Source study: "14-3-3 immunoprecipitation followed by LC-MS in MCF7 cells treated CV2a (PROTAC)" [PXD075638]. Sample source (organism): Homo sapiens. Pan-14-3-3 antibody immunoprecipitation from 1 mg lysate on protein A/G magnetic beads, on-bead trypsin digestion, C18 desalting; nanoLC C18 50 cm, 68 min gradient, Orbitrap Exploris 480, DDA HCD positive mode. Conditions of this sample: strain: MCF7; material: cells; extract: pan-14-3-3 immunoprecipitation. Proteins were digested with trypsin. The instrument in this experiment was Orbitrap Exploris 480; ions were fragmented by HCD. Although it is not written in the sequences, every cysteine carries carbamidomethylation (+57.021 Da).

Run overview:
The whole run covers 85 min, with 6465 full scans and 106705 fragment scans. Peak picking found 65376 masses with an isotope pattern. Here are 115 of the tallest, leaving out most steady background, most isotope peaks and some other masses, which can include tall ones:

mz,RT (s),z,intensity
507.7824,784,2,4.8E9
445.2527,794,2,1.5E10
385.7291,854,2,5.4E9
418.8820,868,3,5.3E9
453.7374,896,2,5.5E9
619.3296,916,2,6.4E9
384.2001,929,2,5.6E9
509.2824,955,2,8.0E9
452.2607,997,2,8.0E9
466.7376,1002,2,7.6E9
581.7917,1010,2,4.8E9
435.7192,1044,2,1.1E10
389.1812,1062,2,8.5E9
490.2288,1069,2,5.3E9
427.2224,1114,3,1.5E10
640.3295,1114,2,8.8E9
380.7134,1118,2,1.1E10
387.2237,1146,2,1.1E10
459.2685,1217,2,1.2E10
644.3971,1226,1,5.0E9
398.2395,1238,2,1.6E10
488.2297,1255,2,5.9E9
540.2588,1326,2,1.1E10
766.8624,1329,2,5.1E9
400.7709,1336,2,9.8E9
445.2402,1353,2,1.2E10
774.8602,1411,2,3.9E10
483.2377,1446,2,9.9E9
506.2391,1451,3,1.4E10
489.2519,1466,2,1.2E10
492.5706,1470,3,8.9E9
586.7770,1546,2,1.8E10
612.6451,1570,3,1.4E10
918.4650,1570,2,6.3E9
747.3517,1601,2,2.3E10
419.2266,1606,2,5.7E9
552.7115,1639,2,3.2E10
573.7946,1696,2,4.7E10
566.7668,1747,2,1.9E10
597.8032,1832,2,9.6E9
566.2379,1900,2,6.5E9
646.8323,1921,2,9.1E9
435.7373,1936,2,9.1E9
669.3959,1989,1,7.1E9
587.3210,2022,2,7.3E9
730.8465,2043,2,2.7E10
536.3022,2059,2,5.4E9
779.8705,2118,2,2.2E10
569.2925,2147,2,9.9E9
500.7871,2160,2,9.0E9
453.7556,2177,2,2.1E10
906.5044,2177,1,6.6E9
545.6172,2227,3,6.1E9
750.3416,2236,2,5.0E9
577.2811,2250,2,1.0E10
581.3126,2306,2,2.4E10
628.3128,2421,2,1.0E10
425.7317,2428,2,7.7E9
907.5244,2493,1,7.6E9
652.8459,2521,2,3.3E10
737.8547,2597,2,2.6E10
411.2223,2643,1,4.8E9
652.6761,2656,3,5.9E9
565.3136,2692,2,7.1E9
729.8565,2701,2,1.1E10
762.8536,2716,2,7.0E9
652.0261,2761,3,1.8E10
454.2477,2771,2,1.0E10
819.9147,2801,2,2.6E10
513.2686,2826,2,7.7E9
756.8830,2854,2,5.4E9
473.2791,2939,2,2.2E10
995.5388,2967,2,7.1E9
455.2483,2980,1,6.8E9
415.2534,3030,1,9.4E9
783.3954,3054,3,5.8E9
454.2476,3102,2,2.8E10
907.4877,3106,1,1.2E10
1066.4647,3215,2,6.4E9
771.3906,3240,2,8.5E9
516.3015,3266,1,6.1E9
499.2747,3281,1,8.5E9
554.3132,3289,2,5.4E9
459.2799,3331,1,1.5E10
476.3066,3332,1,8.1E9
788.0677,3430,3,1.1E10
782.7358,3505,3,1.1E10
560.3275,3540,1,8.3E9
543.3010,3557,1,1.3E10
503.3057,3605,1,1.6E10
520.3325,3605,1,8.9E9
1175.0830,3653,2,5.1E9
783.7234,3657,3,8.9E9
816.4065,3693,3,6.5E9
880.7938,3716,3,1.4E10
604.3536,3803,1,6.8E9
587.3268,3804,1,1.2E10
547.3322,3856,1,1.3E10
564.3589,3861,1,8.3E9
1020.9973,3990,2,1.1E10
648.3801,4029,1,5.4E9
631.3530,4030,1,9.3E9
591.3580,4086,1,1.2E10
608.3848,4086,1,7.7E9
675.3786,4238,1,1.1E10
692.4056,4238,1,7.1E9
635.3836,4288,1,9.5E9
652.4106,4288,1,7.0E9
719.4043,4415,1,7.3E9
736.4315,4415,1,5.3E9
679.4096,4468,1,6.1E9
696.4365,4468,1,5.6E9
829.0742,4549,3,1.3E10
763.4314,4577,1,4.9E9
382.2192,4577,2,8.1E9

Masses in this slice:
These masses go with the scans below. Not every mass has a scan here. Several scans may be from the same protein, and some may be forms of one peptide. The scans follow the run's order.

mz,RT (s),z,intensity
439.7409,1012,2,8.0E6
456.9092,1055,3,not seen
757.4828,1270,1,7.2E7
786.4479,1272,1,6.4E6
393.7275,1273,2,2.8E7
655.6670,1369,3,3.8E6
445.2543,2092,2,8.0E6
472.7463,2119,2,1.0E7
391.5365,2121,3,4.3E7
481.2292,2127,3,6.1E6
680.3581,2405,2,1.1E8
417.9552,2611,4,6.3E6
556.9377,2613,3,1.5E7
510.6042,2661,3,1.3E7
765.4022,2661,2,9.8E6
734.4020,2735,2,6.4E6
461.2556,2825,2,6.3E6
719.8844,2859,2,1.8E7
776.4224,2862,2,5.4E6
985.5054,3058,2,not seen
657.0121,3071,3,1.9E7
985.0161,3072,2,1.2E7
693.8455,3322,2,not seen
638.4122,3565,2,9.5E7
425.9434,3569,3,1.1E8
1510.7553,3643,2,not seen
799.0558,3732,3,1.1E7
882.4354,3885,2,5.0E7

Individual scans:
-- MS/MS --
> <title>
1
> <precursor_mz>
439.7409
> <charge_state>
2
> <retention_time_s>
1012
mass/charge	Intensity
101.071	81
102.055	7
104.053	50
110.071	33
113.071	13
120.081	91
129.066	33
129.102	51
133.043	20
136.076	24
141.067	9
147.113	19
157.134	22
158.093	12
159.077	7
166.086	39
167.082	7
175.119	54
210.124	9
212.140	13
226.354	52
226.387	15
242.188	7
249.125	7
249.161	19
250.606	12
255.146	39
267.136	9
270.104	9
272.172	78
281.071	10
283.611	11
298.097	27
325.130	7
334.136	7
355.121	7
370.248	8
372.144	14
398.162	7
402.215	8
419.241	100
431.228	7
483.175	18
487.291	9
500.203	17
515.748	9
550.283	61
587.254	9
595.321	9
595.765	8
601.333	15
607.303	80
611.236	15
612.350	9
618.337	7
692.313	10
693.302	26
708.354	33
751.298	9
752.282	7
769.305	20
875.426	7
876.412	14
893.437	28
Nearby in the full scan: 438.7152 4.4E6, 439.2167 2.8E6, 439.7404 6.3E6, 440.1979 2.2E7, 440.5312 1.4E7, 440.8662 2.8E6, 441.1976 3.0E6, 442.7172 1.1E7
Fragment annotation:
  166.086 y1 +F
  267.136 y2 +T
  242.188 b2 +KI
  370.248 b3 +Q
  612.350 b5 +QN
  249.125 y2-H2O
  595.321 b5-NH3
  431.228 parent-NH3(2+)
  101.071 Q immonium
  120.081 F immonium
Match: KIQQNTF (0.25); or none of these (0.75)
Source protein: Filamin-B (FLNB, O75369) (or a close relative), if the peptide is right

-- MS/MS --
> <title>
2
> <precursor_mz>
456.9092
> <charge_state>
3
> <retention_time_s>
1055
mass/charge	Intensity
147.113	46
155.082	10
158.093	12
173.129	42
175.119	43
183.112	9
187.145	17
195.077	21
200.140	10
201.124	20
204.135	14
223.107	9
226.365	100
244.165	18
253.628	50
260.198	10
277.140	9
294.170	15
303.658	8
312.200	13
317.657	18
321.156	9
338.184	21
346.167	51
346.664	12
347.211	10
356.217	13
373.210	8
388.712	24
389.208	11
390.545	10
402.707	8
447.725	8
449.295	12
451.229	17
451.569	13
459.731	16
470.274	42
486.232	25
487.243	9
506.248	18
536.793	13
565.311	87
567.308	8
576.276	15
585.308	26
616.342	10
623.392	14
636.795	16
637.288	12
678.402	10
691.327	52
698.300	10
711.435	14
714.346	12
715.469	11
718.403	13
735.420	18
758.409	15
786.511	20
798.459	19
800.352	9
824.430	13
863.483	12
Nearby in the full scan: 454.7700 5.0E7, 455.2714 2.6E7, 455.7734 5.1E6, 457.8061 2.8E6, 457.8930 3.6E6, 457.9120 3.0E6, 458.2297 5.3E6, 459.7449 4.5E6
Fragment annotation:
  175.119 y1 +R
  338.184 y2 +Y
  565.311 y4 +NI
  678.402 y5 +I
  735.420 y6 +G
  863.483 y7 +Q
  616.342 y10(2+) +RPD
  294.170 b2 +HR
  506.248 b4 +PD
  253.628 b4(2+)
  317.657 b5(2+) +Q
  691.327 b6 +G
  346.167 b6(2+)
  402.707 b7(2+) +I
  459.731 b8(2+) +N
  158.093 y1-NH3
  321.156 y2-NH3
  277.140 b2-NH3
  373.210 b3-H2O
  451.229 parent-NH3(3+)
Match: HRPDQGINIYR (0.99)
Source protein: a variant or close relative of Actin-binding LIM protein 1 (ABLIM1, O14639)

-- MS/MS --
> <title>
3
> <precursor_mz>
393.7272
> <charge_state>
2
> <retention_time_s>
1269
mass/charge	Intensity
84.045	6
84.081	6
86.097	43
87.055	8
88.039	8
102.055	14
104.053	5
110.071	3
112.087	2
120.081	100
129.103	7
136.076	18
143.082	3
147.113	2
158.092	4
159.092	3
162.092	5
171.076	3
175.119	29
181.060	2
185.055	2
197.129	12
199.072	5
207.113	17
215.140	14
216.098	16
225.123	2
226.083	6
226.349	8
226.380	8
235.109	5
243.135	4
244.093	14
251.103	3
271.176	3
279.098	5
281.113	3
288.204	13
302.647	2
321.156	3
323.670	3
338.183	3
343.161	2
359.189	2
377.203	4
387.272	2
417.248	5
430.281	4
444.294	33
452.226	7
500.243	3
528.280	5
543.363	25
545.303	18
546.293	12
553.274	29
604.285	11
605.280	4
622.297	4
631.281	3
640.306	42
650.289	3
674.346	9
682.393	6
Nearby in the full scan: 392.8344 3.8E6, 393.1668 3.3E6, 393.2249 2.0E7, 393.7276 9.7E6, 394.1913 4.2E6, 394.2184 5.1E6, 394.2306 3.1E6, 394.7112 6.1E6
Fragment annotation:
  175.119 y1 +R
  288.204 y2 +L
  387.272 y3 +V
  444.294 y4 +G
  543.363 y5 +V
  244.093 b2 +NE
  343.161 b3 +V
  158.092 y1-NH3
  271.176 y2-NH3
  226.083 b2-H2O
  87.055 a1
  216.098 a2
  84.045 E-H2O immonium
  86.097 L/I immonium
  102.055 E immonium
  112.087 R-NH3 immonium
Match: NEVGVLR (0.99)
Source protein: Serine/threonine-protein kinase B-raf (BRAF, P15056)

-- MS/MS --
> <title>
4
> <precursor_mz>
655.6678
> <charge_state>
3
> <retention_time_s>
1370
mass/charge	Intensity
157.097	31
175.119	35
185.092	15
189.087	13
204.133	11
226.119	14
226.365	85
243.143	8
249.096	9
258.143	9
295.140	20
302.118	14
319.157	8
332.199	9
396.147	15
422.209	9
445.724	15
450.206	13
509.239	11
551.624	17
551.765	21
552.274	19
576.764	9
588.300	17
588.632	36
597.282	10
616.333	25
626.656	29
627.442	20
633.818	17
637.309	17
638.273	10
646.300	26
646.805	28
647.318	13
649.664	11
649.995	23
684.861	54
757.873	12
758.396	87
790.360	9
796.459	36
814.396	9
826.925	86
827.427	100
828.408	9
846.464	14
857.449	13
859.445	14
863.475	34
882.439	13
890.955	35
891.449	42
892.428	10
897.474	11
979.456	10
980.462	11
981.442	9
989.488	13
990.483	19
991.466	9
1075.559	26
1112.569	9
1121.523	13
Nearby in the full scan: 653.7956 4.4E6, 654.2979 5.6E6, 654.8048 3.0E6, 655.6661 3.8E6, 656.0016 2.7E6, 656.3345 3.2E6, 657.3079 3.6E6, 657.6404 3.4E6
Against scan 2, this peptide measures about 596.28 Da heavier. The peaks in common include scan 2's y1, y7 and y10(2+). Moved by the same mass, divided by the ion's charge: scan 2's b4(2+) to 551.765 (b9(2+) here), b8(2+) to 757.873 (b13(2+) here).
Fragment annotation:
  175.119 y1 +R
  863.475 y7
  1075.559 y9 +PD
  616.333 y10(2+) +R
  684.861 y11(2+) +H
  758.396 y12(2+) +F
  826.925 y13(2+) +H
  890.955 y14(2+) +Q
  626.656 y15(3+) +P
  185.092 b2 +SP
  450.206 b4 +QH
  597.282 b5 +F
  445.724 b7(2+) +HR
  551.765 b9(2+) +PD
  757.873 b13(2+)
  882.439 y14-NH3(2+)
  295.140 b3-H2O
  157.097 a2
  649.664 parent-H2O(3+)
  649.995 parent-NH3(3+)
  226.119 internal-PQ
  827.427 y13(2+) 13C
  891.449 y14(2+) 13C
Match: SPQHFHRPDQGINIYR (0.99)
Source protein: a variant or close relative of Actin-binding LIM protein 1 (ABLIM1, O14639)

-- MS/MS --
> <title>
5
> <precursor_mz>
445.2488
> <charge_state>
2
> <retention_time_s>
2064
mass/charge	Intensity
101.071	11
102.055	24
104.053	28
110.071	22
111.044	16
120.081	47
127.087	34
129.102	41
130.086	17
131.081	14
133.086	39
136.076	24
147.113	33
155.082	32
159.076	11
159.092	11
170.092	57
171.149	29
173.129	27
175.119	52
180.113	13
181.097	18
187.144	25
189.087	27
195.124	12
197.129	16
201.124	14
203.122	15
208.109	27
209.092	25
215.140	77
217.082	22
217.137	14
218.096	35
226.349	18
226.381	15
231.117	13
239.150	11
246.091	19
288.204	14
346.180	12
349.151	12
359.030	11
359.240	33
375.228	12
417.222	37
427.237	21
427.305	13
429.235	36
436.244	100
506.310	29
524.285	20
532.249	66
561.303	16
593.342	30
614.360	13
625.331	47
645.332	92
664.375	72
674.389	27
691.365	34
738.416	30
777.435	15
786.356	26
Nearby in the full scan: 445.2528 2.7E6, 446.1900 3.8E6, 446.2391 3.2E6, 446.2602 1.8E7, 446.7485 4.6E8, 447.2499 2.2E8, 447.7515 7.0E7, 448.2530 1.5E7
Fragment annotation:
  175.119 y1 +R
  288.204 y2 +I
  359.240 y3 +A
  506.310 y4 +F
  593.342 y5 +S
  664.375 y6 +A
  208.109 b2-H2O
  209.092 b2-NH3
  101.071 a1
  436.244 parent-H2O(2+)
  120.081 F immonium
Match: QPASFAIR (0.99)
Source protein: Filamin-B (FLNB, O75369)

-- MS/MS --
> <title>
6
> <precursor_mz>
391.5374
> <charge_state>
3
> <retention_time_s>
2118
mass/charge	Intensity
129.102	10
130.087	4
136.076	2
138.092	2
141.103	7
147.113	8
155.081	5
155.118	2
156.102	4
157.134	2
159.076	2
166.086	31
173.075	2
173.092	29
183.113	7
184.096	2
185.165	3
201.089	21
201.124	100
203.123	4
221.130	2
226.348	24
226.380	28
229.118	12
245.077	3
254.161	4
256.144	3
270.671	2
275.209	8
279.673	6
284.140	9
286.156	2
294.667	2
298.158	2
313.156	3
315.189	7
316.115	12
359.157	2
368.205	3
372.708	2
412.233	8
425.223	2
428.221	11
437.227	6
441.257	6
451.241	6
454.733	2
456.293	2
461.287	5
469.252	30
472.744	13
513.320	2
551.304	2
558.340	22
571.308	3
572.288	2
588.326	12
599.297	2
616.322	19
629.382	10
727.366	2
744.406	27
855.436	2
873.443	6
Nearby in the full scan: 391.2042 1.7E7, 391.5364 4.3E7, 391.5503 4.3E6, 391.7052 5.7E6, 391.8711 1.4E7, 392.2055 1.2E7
Fragment annotation:
  147.113 y1 +K
  275.209 y2 +K
  461.287 y3 +W
  558.340 y4 +P
  279.673 y4(2+)
  629.382 y5 +A
  315.189 y5(2+)
  744.406 y6 +D
  372.708 y6(2+)
  873.443 y7 +E
  437.227 y7(2+)
  472.744 y8(2+) +A
  229.118 b2 +DL
  129.102 y1-H2O
  130.087 y1-NH3
  727.366 y6-NH3
  855.436 y7-H2O
  428.221 y7-H2O(2+)
  201.124 a2
  173.092 internal-AE-CO
  201.089 internal-AE
  245.077 internal-ED
  256.144 internal-PW-CO
  284.140 internal-PW
  316.115 internal-AED
  412.233 internal-PWK
Match: DLAEDAPWKK (0.99)
Source protein: Filamin-B (FLNB, O75369) (or a close relative)

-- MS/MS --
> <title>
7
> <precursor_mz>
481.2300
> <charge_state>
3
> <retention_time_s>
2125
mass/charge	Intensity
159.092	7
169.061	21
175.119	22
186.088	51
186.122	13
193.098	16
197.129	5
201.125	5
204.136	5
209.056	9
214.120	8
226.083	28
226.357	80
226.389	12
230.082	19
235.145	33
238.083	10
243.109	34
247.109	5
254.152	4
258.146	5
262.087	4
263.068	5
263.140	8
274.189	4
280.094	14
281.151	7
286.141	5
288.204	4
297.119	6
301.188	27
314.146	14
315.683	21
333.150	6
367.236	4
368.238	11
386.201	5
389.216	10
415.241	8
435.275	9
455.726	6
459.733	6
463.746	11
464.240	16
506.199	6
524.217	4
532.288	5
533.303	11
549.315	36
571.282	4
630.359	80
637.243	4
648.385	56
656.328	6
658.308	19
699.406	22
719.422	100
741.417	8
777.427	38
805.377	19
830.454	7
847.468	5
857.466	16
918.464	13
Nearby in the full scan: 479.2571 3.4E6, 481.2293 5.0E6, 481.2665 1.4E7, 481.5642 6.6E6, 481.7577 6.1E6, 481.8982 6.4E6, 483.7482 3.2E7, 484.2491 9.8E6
Fragment annotation:
  175.119 y1 +R
  274.189 y2 +V
  571.282 y4 +CH
  286.141 y4(2+)
  658.308 y5 +S
  805.377 y6 +F
  918.464 y7 +L
  459.733 y7(2+)
  524.217 b4
  247.109 b2-CH4SO
  506.199 b4-H2O
Match: YM[Oxidation]NVLFSCHVR (0.90)
Source protein: Unconventional myosin-Id (MYO1D, O94832)

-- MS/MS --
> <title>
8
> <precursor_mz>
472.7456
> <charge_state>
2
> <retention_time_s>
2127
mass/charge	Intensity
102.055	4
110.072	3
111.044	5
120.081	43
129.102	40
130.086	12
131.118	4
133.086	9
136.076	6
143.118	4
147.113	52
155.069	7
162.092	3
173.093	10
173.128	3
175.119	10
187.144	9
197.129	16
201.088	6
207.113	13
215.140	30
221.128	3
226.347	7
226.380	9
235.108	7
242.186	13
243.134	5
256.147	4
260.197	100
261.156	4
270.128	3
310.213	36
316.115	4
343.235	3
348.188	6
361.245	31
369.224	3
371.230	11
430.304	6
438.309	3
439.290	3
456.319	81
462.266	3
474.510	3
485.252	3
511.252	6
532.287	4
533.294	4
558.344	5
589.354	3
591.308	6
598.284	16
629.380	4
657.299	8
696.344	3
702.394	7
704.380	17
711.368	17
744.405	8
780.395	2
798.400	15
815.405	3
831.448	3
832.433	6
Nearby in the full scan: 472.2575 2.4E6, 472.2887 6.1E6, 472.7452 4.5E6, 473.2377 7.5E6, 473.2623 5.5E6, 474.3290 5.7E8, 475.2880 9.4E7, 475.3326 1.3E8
Fragment annotation:
  147.113 y1 +K
  558.344 y4 +PWK
  629.380 y5 +A
  744.405 y6 +D
  201.088 b2 +AE
  316.115 b3 +D
  129.102 y1-H2O
  130.086 y1-NH3
  173.093 a2
  102.055 E immonium
Match: AEDAPWKK (0.50); or none of these (0.50)
Source protein: Filamin-B (FLNB, O75369) (or a close relative), if the peptide is right

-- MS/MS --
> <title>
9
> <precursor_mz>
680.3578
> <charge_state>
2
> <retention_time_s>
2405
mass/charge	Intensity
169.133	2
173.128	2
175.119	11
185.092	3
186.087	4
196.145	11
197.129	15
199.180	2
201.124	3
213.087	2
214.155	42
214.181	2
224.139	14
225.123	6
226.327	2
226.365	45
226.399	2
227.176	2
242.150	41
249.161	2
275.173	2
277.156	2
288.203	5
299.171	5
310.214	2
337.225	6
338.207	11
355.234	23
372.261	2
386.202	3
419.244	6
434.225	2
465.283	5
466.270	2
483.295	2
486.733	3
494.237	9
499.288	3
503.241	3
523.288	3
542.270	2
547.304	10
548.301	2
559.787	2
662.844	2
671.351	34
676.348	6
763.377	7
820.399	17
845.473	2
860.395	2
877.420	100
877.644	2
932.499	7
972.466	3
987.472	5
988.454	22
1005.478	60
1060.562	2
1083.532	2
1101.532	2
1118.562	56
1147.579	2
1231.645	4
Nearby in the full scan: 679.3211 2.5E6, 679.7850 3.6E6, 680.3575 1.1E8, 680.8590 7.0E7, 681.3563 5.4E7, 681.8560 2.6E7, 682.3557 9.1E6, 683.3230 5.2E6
Fragment annotation:
  175.119 y1 +R
  288.203 y2 +L
  419.244 y3 +M
  547.304 y4 +Q
  676.348 y5 +E
  763.377 y6 +S
  820.399 y7 +G
  877.420 y8 +G
  1005.478 y9 +Q
  503.241 y9(2+)
  1118.562 y10 +L
  559.787 y10(2+)
  1231.645 y11 +L
  242.150 b2 +QL
  355.234 b3 +L
  483.295 b4 +Q
  860.395 y8-NH3
  987.472 y9-H2O
  988.454 y9-NH3
  494.237 y9-H2O(2+)
  1101.532 y10-NH3
  224.139 b2-H2O
  225.123 b2-NH3
  337.225 b3-H2O
  338.207 b3-NH3
  465.283 b4-H2O
  466.270 b4-NH3
  523.288 b5-NH3
  214.155 a2
  671.351 parent-H2O(2+)
  186.087 internal-QG
  199.180 internal-LL-CO
  227.176 internal-LL
  299.171 internal-LQG
Match: QLLQGGSEQMLR (0.99)
Source protein: Unconventional myosin-Id (MYO1D, O94832)

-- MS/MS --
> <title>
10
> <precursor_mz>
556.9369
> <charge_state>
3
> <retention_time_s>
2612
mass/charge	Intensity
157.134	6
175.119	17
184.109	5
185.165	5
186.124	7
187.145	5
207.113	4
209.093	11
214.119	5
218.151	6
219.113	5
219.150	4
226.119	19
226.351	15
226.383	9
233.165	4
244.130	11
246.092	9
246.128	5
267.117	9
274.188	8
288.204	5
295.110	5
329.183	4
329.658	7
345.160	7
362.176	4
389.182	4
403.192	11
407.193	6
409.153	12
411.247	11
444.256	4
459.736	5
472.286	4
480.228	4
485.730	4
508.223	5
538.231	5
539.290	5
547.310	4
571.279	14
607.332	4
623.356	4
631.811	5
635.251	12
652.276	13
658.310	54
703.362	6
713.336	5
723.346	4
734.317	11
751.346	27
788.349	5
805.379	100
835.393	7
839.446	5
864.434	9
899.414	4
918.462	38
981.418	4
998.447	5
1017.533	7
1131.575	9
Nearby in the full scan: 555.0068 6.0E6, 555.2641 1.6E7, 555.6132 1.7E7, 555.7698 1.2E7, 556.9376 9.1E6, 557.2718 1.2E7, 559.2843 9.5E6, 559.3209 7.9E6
Compared with scan 7, the neutral mass is about 227.12 Da heavier. The peaks in common include that scan's y1, y2, y4, y5, y6, y7 and y7(2+). Moved by the same mass: that scan's b4 to 751.346 (b6 here).
Fragment annotation:
  175.119 y1 +R
  274.188 y2 +V
  411.247 y3 +H
  571.279 y4 +C
  658.310 y5 +S
  329.658 y5(2+)
  805.379 y6 +F
  403.192 y6(2+)
  918.462 y7 +L
  459.736 y7(2+)
  1017.533 y8 +V
  1131.575 y9 +N
  631.811 y10(2+) +M
  244.130 b2 +DK
  407.193 b3 +Y
  538.231 b4 +M
  652.276 b5 +N
  751.346 b6 +V
  864.434 b7 +L
  788.349 y6-NH3
  226.119 b2-H2O
  389.182 b3-H2O
  635.251 b5-NH3
  734.317 b6-NH3
  723.346 a6
  186.124 internal-NV-CO
  214.119 internal-NV
  246.092 internal-MN
  267.117 internal-YM-CO
  295.110 internal-YM
  345.160 internal-MNV
  409.153 internal-YMN
  508.223 internal-YMNV
Match: DKYMNVLFSCHVR (0.99)
Source protein: Unconventional myosin-Id (MYO1D, O94832)

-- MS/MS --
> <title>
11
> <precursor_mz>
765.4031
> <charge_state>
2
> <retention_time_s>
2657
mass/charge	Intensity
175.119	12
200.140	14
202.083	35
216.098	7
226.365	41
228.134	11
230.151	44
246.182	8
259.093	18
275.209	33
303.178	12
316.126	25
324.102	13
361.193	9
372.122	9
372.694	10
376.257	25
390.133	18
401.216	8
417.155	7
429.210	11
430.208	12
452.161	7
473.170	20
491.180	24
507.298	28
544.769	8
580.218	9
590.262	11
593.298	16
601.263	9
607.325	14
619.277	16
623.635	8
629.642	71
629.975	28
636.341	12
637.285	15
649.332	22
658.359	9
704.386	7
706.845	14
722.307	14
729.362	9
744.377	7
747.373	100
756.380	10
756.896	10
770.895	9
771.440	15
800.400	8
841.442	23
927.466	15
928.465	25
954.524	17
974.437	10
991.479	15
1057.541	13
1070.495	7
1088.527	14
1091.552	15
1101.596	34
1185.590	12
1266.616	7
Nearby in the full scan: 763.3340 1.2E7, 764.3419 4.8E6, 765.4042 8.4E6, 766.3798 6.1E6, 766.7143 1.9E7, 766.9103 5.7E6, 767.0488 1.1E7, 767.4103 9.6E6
Fragment annotation:
  246.182 y2 +VK
  704.386 y6
  841.442 y7 +H
  954.524 y8 +L
  1101.596 y9 +F
  202.083 b2 +SN
  316.126 b3 +N
  429.210 b4 +I
  1070.495 b9
  1266.616 b11-H2O
  401.216 a4
  756.896 parent-NH3(2+)
Match: SNNIFLHEDLTVK (0.99)
Source protein: Serine/threonine-protein kinase B-raf (BRAF, P15056)

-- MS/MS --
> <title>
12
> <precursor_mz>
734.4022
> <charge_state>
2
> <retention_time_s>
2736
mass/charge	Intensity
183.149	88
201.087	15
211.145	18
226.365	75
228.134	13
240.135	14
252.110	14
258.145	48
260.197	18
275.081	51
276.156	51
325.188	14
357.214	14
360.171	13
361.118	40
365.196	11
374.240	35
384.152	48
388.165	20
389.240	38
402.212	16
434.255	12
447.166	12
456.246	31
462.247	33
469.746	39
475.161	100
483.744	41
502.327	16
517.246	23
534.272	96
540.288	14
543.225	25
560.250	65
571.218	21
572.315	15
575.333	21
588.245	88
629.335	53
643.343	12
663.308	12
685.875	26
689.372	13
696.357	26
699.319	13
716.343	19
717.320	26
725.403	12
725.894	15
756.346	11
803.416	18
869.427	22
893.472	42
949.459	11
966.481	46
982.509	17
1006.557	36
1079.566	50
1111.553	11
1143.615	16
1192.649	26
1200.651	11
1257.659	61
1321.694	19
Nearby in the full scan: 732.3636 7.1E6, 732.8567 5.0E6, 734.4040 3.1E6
Fragment annotation:
  276.156 y2 +EK
  389.240 y3 +L
  502.327 y4 +L
  893.472 y7 +NNY
  1006.557 y8 +I
  1143.615 y9 +H
  572.315 y9(2+)
  1257.659 y11 +GG
  629.335 y11(2+)
  685.875 y12(2+) +I
  211.145 b2 +PI
  325.188 b4 +GG
  462.247 b5 +H
  575.333 b6 +I
  689.372 b7 +N
  803.416 b8 +N
  402.212 b8(2+)
  966.481 b9 +Y
  483.744 b9(2+)
  1079.566 b10 +L
  540.288 b10(2+)
  1192.649 b11 +L
  1321.694 b12 +E
  258.145 y2-H2O
  949.459 b9-NH3
  183.149 a2
  434.255 a5
  725.403 parent-H2O(2+)
  725.894 parent-NH3(2+)
  228.134 internal-IN
  252.110 internal-GGH
  365.196 internal-HIN
Match: PIGGHINNYLLEK (0.99)
Source protein: Unconventional myosin-Id (MYO1D, O94832)

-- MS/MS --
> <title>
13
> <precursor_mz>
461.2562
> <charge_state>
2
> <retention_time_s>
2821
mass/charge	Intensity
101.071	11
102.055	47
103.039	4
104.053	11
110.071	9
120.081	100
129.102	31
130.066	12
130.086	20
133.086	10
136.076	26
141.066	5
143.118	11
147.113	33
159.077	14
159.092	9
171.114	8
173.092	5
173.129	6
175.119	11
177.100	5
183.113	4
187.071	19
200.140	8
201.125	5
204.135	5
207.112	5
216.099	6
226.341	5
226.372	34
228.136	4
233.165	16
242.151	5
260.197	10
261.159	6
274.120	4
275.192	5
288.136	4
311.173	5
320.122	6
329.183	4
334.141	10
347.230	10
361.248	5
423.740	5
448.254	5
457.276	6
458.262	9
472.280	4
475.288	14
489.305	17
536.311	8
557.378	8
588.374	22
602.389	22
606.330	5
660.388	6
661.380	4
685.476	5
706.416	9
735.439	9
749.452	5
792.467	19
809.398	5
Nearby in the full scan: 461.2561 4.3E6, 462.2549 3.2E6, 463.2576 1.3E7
Fragment annotation:
  147.113 y1 +K
  361.248 y3 +LT
  475.288 y4 +N
  588.374 y5 +L
  735.439 y6 +F
  187.071 b2 +DA
  334.141 b3 +F
  129.102 y1-H2O
  130.086 y1-NH3
  457.276 y4-H2O
  458.262 y4-NH3
  159.077 a2
  311.173 internal-NLT-H2O
  329.183 internal-NLT
  120.081 F immonium
Match: DAFLNLTK (0.98)
Source protein: Toll-like receptor 7 (TLR7, Q9NYK1)

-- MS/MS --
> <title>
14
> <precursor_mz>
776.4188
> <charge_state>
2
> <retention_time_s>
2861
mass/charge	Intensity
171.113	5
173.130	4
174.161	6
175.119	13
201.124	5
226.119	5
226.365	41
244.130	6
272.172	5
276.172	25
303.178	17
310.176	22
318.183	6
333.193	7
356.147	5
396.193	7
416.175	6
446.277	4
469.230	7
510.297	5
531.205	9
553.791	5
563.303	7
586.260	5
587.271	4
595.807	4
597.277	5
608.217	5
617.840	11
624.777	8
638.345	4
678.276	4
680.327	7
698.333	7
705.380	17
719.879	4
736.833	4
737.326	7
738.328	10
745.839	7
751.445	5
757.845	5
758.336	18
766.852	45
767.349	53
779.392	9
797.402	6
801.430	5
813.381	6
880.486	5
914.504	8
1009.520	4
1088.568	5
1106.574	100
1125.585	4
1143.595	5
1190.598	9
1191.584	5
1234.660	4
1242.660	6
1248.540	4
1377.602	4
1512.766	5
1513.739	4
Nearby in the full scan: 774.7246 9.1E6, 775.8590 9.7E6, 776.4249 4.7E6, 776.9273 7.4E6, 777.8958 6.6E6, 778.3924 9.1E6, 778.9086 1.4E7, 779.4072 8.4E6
Fragment annotation:
  310.176 y2 +YK
  510.297 y4 +TV
  638.345 y5 +Q
  751.445 y6 +I
  880.486 y7 +E
  1009.520 y8 +E
  1106.574 y9 +P
  553.791 y9(2+)
  1234.660 y10 +K
  617.840 y10(2+)
  719.879 y12(2+) +GF
  171.113 b2 +IG
  318.183 b3 +F
  446.277 b4 +K
  801.430 b7 +PEE
  914.504 b8 +I
  1143.595 b10 +QT
  1242.660 b11 +V
  1088.568 y9-H2O
  1125.585 b10-H2O
  563.303 b10-H2O(2+)
  333.193 internal-GFK
  356.147 internal-PEE
  469.230 internal-PEEI
  698.333 internal-PEEIQT
Match: IGFKPEEIQTVYK (0.90)
Source protein: Unconventional myosin-Id (MYO1D, O94832)

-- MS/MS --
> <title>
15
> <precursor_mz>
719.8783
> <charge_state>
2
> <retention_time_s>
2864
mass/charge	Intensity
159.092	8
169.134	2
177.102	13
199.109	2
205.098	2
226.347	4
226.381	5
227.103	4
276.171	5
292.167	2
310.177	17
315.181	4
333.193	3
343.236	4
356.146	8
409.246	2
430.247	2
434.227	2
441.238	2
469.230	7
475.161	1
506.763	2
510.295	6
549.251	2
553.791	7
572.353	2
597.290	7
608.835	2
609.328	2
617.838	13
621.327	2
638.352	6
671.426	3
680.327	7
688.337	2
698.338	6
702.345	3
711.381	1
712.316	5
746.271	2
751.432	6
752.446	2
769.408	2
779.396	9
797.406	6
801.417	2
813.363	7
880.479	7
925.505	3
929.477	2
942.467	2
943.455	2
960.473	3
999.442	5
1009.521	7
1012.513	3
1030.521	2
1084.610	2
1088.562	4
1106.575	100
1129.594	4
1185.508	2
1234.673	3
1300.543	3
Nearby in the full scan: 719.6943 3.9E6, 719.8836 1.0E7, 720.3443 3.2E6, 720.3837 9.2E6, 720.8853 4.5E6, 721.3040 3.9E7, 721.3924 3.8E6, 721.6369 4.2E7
Compared with scan 14, this peptide measures about 113.08 Da lighter. Recurring here: scan 14's y5, y6, y7, y8, y9, y9(2+), y10 and y10(2+). Shifted by that mass: that scan's b3 to 205.098 (b2 here), b4 to 333.193 (b3 here), b7 to 688.337 (b6 here), b8 to 801.417 (b7 here), b10 to 1030.521 (b9 here).
Fragment annotation:
  310.177 y2 +YK
  409.246 y3 +V
  510.295 y4 +T
  638.352 y5 +Q
  751.432 y6 +I
  880.479 y7 +E
  1009.521 y8 +E
  1106.575 y9 +P
  553.791 y9(2+)
  1234.673 y10 +K
  617.838 y10(2+)
  205.098 b2 +GF
  333.193 b3 +K
  430.247 b4 +P
  688.337 b6 +EE
  801.417 b7 +I
  929.477 b8 +Q
  1030.521 b9 +T
  1129.594 b10 +V
  292.167 y2-H2O
  621.327 y5-NH3
  1088.562 y9-H2O
  608.835 y10-H2O(2+)
  609.328 y10-NH3(2+)
  315.181 b3-H2O
  1012.513 b9-H2O
  506.763 b9-H2O(2+)
  177.102 a2
  199.109 internal-PE-CO
  227.103 internal-PE
  276.171 internal-FK
  356.146 internal-PEE
  469.230 internal-PEEI
  597.290 internal-PEEIQ
  698.338 internal-PEEIQT
Match: GFKPEEIQTVYK (0.90)
Source protein: Unconventional myosin-Id (MYO1D, O94832)

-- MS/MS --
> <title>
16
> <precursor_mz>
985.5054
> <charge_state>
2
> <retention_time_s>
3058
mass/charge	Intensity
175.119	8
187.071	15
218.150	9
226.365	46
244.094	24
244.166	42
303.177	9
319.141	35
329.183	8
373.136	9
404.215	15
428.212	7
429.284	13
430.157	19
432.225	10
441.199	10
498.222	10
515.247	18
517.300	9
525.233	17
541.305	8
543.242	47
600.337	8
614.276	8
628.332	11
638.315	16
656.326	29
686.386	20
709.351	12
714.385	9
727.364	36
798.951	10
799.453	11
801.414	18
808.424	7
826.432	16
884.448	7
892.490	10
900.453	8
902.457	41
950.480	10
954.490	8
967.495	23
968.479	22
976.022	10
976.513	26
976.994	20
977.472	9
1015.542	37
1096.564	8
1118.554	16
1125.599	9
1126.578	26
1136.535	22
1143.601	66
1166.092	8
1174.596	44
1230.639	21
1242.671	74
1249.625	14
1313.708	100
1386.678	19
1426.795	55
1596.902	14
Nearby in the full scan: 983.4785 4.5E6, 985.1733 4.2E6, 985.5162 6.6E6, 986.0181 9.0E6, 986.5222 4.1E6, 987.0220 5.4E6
Fragment annotation:
  244.166 y2 +PK
  429.284 y4 +GK
  686.386 y6 +QE
  801.414 y7 +D
  902.457 y8 +T
  1015.542 y9 +I
  1143.601 y10 +Q
  1242.671 y11 +V
  1313.708 y12 +A
  1426.795 y13 +L
  1596.902 y15 +GL
  798.951 y15(2+)
  187.071 b2 +DA
  244.094 b3 +G
  373.136 b4 +E
  430.157 b5 +G
  543.242 b6 +L
  656.326 b7 +L
  727.364 b8 +A
  826.432 b9 +V
  954.490 b10 +Q
  541.305 y5-NH3
  884.448 y8-H2O
  1125.599 y10-H2O
  1126.578 y10-NH3
  525.233 b6-H2O
  638.315 b7-H2O
  709.351 b8-H2O
  808.424 b9-H2O
  515.247 a6
  628.332 a7
  976.513 parent-NH3(2+)
  799.453 y15(2+) 13C
Match: DAGEGLLAVQITDQEGKPK selected as M+1 (0.90)
Source protein: Filamin-B (FLNB, O75369)

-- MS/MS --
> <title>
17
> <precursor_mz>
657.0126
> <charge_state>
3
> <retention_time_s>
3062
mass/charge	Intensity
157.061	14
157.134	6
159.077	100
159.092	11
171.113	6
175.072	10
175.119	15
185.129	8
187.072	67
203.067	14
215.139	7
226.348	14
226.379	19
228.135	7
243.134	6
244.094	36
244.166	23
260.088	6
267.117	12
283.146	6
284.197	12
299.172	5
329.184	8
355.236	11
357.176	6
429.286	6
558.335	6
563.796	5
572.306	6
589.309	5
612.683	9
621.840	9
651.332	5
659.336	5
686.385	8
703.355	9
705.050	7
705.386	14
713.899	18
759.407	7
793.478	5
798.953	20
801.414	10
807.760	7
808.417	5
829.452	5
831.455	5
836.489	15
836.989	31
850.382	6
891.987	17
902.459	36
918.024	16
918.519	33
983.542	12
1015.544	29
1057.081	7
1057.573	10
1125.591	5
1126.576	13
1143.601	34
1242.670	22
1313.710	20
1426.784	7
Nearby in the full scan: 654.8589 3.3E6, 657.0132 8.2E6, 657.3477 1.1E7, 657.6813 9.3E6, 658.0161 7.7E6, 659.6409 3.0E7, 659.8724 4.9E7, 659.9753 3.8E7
Fragment annotation:
  244.166 y2 +PK
  429.286 y4 +GK
  686.385 y6 +QE
  801.414 y7 +D
  902.459 y8 +T
  1015.544 y9 +I
  1143.601 y10 +Q
  572.306 y10(2+)
  1242.670 y11 +V
  621.840 y11(2+)
  1313.710 y12 +A
  1426.784 y13 +L
  713.899 y13(2+)
  798.953 y15(2+) +GL
  891.987 y17(2+) +GE
  187.072 b2 +DA
  244.094 b3 +G
  355.236 y3-NH3
  1125.591 y10-H2O
  1126.576 y10-NH3
  563.796 y10-NH3(2+)
  705.386 y13-NH3(2+)
  808.417 b9-H2O
  159.077 a2
  651.332 parent-NH3(3+)
  157.134 internal-LA-CO
  171.113 internal-GL
  185.129 internal-LA
  215.139 internal-IT
  228.135 internal-VQ
  284.197 internal-GLL
  299.172 internal-AVQ
  357.176 internal-GEGL
Match: DAGEGLLAVQITDQEGKPK (0.99)
Source protein: Filamin-B (FLNB, O75369)

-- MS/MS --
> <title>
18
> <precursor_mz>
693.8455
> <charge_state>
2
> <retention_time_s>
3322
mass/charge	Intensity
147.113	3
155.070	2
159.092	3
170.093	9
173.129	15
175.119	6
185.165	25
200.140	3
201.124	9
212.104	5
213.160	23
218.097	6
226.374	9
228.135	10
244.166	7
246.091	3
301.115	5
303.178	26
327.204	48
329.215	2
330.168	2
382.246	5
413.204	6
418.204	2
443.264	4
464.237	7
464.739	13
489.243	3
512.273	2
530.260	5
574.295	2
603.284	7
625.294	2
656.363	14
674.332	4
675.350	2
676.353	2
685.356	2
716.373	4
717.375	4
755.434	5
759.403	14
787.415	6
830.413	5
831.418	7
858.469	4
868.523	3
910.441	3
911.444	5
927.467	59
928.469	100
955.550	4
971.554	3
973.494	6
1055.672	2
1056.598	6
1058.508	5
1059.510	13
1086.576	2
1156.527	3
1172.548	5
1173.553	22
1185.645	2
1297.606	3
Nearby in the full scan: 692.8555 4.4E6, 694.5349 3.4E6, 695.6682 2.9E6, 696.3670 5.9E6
Fragment annotation:
  147.113 y1 +K
  443.264 y4 +PQA
  674.332 y6 +CA
  787.415 y7 +L
  973.494 y8 +W
  1086.576 y9 +L
  301.115 b3 +DGQ
  200.140 y2-H2O
  201.124 y2-NH3
  159.092 W immonium
Match: DGQLWLCAPQAK (0.90)
Source protein: Ubiquitin carboxyl-terminal hydrolase 9X (USP9X, Q93008) (or a close relative)

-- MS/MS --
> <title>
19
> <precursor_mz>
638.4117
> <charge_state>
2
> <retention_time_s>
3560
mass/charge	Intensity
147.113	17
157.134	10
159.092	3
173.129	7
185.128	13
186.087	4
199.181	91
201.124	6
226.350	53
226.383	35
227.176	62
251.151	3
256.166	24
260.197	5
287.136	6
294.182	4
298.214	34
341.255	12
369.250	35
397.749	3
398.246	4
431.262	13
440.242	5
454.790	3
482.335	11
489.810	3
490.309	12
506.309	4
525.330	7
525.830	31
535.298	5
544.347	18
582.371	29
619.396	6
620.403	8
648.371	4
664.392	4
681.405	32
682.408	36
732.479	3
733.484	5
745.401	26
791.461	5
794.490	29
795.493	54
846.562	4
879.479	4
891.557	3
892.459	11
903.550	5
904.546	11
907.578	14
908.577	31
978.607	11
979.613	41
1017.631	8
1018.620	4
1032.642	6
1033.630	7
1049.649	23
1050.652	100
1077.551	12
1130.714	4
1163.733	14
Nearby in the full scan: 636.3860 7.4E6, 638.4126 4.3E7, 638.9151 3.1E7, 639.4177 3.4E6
Fragment annotation:
  147.113 y1 +K
  260.197 y2 +L
  431.262 y4 +GN
  544.347 y5 +L
  681.405 y6 +H
  794.490 y7 +L
  397.749 y7(2+)
  907.578 y8 +I
  978.607 y9 +A
  489.810 y9(2+)
  1049.649 y10 +A
  525.330 y10(2+)
  227.176 b2 +IL
  298.214 b3 +A
  369.250 b4 +A
  482.335 b5 +I
  732.479 b7 +LH
  199.181 a2
  341.255 a4
  256.166 internal-LAA
Match: ILAAILHLGNLK (0.99)
Source protein: Unconventional myosin-Id (MYO1D, O94832)

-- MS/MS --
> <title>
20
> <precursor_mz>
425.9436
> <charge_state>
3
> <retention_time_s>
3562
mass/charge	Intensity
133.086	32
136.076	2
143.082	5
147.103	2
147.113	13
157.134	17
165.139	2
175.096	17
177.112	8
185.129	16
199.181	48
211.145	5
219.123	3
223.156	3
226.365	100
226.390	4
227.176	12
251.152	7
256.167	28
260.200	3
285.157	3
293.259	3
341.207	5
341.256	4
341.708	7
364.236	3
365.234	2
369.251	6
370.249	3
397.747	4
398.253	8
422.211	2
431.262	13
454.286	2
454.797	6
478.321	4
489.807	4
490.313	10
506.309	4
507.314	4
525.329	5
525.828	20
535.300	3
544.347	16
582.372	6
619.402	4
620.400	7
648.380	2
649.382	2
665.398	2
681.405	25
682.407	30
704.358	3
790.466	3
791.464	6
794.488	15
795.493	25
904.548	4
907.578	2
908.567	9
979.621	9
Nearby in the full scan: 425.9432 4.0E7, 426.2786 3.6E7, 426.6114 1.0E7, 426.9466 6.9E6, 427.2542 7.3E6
Same neutral mass as scan 19, at another charge and at about the same time. Recurring here: scan 19's y4, y5, y6, y7, y7(2+), y8, y9(2+) and y10(2+).
Fragment annotation:
  147.113 y1 +K
  260.200 y2 +L
  431.262 y4 +GN
  544.347 y5 +L
  681.405 y6 +H
  341.207 y6(2+)
  794.488 y7 +L
  397.747 y7(2+)
  907.578 y8 +I
  454.286 y8(2+)
  489.807 y9(2+) +A
  525.329 y10(2+) +A
  227.176 b2 +IL
  369.251 b4 +AA
  199.181 a2
  341.256 a4
  256.167 internal-LAA
  285.157 internal-LGN
  364.236 internal-ILH
Match: ILAAILHLGNLK (0.99)
Source protein: Unconventional myosin-Id (MYO1D, O94832)

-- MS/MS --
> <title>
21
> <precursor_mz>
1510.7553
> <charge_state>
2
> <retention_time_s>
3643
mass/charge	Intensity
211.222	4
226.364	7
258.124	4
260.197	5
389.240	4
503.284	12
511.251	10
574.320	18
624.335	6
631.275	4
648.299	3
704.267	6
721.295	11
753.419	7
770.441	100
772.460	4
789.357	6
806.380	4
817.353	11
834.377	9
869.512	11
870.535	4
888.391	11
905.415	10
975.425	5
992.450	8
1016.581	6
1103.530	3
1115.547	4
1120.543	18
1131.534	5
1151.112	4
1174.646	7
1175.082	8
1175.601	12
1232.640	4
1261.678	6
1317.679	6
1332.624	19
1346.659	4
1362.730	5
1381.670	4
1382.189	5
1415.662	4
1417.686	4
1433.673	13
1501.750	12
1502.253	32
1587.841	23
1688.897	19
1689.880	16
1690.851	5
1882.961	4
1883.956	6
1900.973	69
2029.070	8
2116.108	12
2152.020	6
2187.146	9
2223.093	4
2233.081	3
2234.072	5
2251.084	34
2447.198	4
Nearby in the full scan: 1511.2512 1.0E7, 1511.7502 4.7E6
Fragment annotation:
  260.197 y2 +LK
  389.240 y3 +E
  503.284 y4 +N
  574.320 y5 +A
  770.441 y7 +PV
  869.512 y8 +V
  1016.581 y9 +F
  1174.646 y11 +GT
  1261.678 y12 +S
  1362.730 y13 +T
  1587.841 y15 +PQ
  1688.897 y16 +T
  1900.973 y18 +PD
  2029.070 y19 +K
  2116.108 y20 +S
  2187.146 y21 +A
  1317.679 y25(2+)
  1382.189 y26(2+) +E
  258.124 b2 +AW
  721.295 b6
  834.377 b7 +L
  905.415 b8 +A
  992.450 b9 +S
  1120.543 b10 +K
  1332.624 b12 +PD
  1433.673 b13 +T
  2152.020 b20
  2251.084 b21 +V
  2447.198 b23 +PV
  753.419 y7-NH3
  1882.961 y18-H2O
  1883.956 y18-NH3
  704.267 b6-NH3
  817.353 b7-NH3
  888.391 b8-NH3
  975.425 b9-NH3
  1415.662 b13-H2O
  2233.081 b21-H2O
  806.380 a7
  1501.750 parent-H2O(2+)
  1502.253 parent-NH3(2+)
  511.251 internal-PVANE
  624.335 internal-PVANEL
  2234.072 b21-H2O 13C
Match: AWEGNYLASKPDTPQTSGTFVPVANELK (0.99)
Source protein: Unconventional myosin-Id (MYO1D, O94832)

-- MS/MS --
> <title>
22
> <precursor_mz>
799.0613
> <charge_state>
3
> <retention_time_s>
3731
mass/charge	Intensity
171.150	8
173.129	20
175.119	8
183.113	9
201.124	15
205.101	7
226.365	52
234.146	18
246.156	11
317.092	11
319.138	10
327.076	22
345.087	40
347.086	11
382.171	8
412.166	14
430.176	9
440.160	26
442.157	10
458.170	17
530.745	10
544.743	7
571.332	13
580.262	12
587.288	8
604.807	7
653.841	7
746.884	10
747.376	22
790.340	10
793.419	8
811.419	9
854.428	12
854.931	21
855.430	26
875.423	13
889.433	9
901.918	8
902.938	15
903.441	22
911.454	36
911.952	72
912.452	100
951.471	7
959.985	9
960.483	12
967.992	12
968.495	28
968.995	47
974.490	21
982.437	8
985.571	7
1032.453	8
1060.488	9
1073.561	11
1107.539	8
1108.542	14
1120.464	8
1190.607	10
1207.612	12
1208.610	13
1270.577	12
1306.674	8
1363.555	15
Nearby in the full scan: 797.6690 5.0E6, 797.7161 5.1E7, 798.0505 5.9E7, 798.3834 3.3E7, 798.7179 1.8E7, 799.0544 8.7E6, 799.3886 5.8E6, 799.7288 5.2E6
Fragment annotation:
  175.119 y1 +R
  246.156 y2 +A
  875.423 y8
  974.490 y9 +V
  1073.561 y10 +V
  1060.488 b11-H2O
  530.745 b11-H2O(2+)
  587.288 b12-H2O(2+)
Match: N[Deamidated]GNHVANSPVSIMVVQSEIGDAR (0.60); or NGNHVAN[Deamidated]SPVSIMVVQSEIGDAR (0.05); or NGN[Deamidated]HVANSPVSIMVVQSEIGDAR (0.05); or none of these (0.30)
Source protein: Filamin-B (FLNB, O75369), if the peptide is right

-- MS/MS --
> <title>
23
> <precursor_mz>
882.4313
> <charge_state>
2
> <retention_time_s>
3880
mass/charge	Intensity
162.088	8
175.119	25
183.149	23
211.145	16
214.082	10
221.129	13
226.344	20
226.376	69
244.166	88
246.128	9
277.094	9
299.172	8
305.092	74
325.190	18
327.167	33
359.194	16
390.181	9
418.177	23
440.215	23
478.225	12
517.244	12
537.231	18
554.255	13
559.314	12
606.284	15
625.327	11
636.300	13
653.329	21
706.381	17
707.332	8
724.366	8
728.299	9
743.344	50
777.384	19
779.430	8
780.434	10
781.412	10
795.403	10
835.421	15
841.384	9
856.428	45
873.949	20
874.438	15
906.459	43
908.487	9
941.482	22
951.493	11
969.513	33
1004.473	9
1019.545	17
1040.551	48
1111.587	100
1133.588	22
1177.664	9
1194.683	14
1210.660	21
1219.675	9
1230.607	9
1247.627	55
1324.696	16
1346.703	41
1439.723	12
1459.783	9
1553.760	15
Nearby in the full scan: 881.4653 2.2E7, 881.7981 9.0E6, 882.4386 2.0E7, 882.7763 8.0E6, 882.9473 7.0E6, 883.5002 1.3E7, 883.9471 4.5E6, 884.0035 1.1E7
Fragment annotation:
  244.166 y2 +PK
  359.194 y3 +D
  559.314 y5 +TV
  706.381 y6 +F
  835.421 y7 +E
  906.459 y8 +A
  1019.545 y9 +L
  1133.588 y10 +N
  1247.627 y11 +N
  1346.703 y12 +V
  1459.783 y13 +I
  305.092 b3 +SGC
  418.177 b4 +I
  517.244 b5 +V
  1230.607 y11-NH3
  728.299 b7-NH3
  841.384 b8-NH3
  277.094 a3
  390.181 a4
  299.172 internal-NLA
Match: SGCIVNNLAEFTVDPK (0.90)
Source protein: Filamin-B (FLNB, O75369)

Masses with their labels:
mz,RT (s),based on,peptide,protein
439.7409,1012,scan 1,KIQQNTF (only a guess),"FLNB (or a close relative), if the peptide is right"
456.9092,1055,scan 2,HRPDQGINIYR,a variant or close relative of ABLIM1
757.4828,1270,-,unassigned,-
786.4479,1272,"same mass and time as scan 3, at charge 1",NEVGVLR,BRAF
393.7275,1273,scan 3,NEVGVLR,BRAF
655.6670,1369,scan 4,SPQHFHRPDQGINIYR,a variant or close relative of ABLIM1
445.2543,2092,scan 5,QPASFAIR,FLNB
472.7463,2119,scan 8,AEDAPWKK (only a guess),"FLNB (or a close relative), if the peptide is right"
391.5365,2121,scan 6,DLAEDAPWKK,FLNB (or a close relative)
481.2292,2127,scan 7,YM[Oxidation]NVLFSCHVR,MYO1D
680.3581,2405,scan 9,QLLQGGSEQMLR,MYO1D
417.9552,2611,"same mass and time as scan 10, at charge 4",DKYMNVLFSCHVR,MYO1D
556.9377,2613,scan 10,DKYMNVLFSCHVR,MYO1D
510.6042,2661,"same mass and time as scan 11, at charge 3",SNNIFLHEDLTVK,BRAF
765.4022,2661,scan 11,SNNIFLHEDLTVK,BRAF
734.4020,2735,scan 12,PIGGHINNYLLEK,MYO1D
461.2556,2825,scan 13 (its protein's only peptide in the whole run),DAFLNLTK,TLR7 (rests on one peptide)
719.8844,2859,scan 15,GFKPEEIQTVYK,MYO1D
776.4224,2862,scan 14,IGFKPEEIQTVYK,MYO1D
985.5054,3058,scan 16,DAGEGLLAVQITDQEGKPK selected as M+1,FLNB
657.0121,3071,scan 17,DAGEGLLAVQITDQEGKPK,FLNB
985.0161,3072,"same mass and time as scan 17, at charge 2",DAGEGLLAVQITDQEGKPK,FLNB
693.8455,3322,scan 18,DGQLWLCAPQAK,USP9X (or a close relative)
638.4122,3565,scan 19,ILAAILHLGNLK,MYO1D
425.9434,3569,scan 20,ILAAILHLGNLK,MYO1D
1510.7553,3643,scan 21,AWEGNYLASKPDTPQTSGTFVPVANELK,MYO1D
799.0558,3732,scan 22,N[Deamidated]GNHVANSPVSIMVVQSEIGDAR (uncertain),"FLNB, if the peptide is right"
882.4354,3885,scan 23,SGCIVNNLAEFTVDPK,FLNB

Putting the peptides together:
- Scans 2 and 4: 2 peptides of Actin-binding LIM protein 1 (ABLIM1, O14639) or of its close relatives.
- Scans 3 and 11: 2 peptides of Serine/threonine-protein kinase B-raf (BRAF, P15056). These scans cover residues 500-506 and 579-591 of its 766 residues.
- Scans 5, 6, 16, 17 and 23: 4 peptides of Filamin-B (FLNB, O75369). These scans cover residues 7-16, 658-673, 1546-1564 and 2304-2311 of its 2602 residues. 1 of the peptides could also come from a close relative. Scans 1, 8 and 22 may belong here too.
- Scans 7, 9, 10, 12, 14, 15, 19, 20 and 21: 8 peptides of Unconventional myosin-Id (MYO1D, O94832). These scans cover residues 176-188, 206-217, 257-281, 822-849 and 852-864 of its 1006 residues.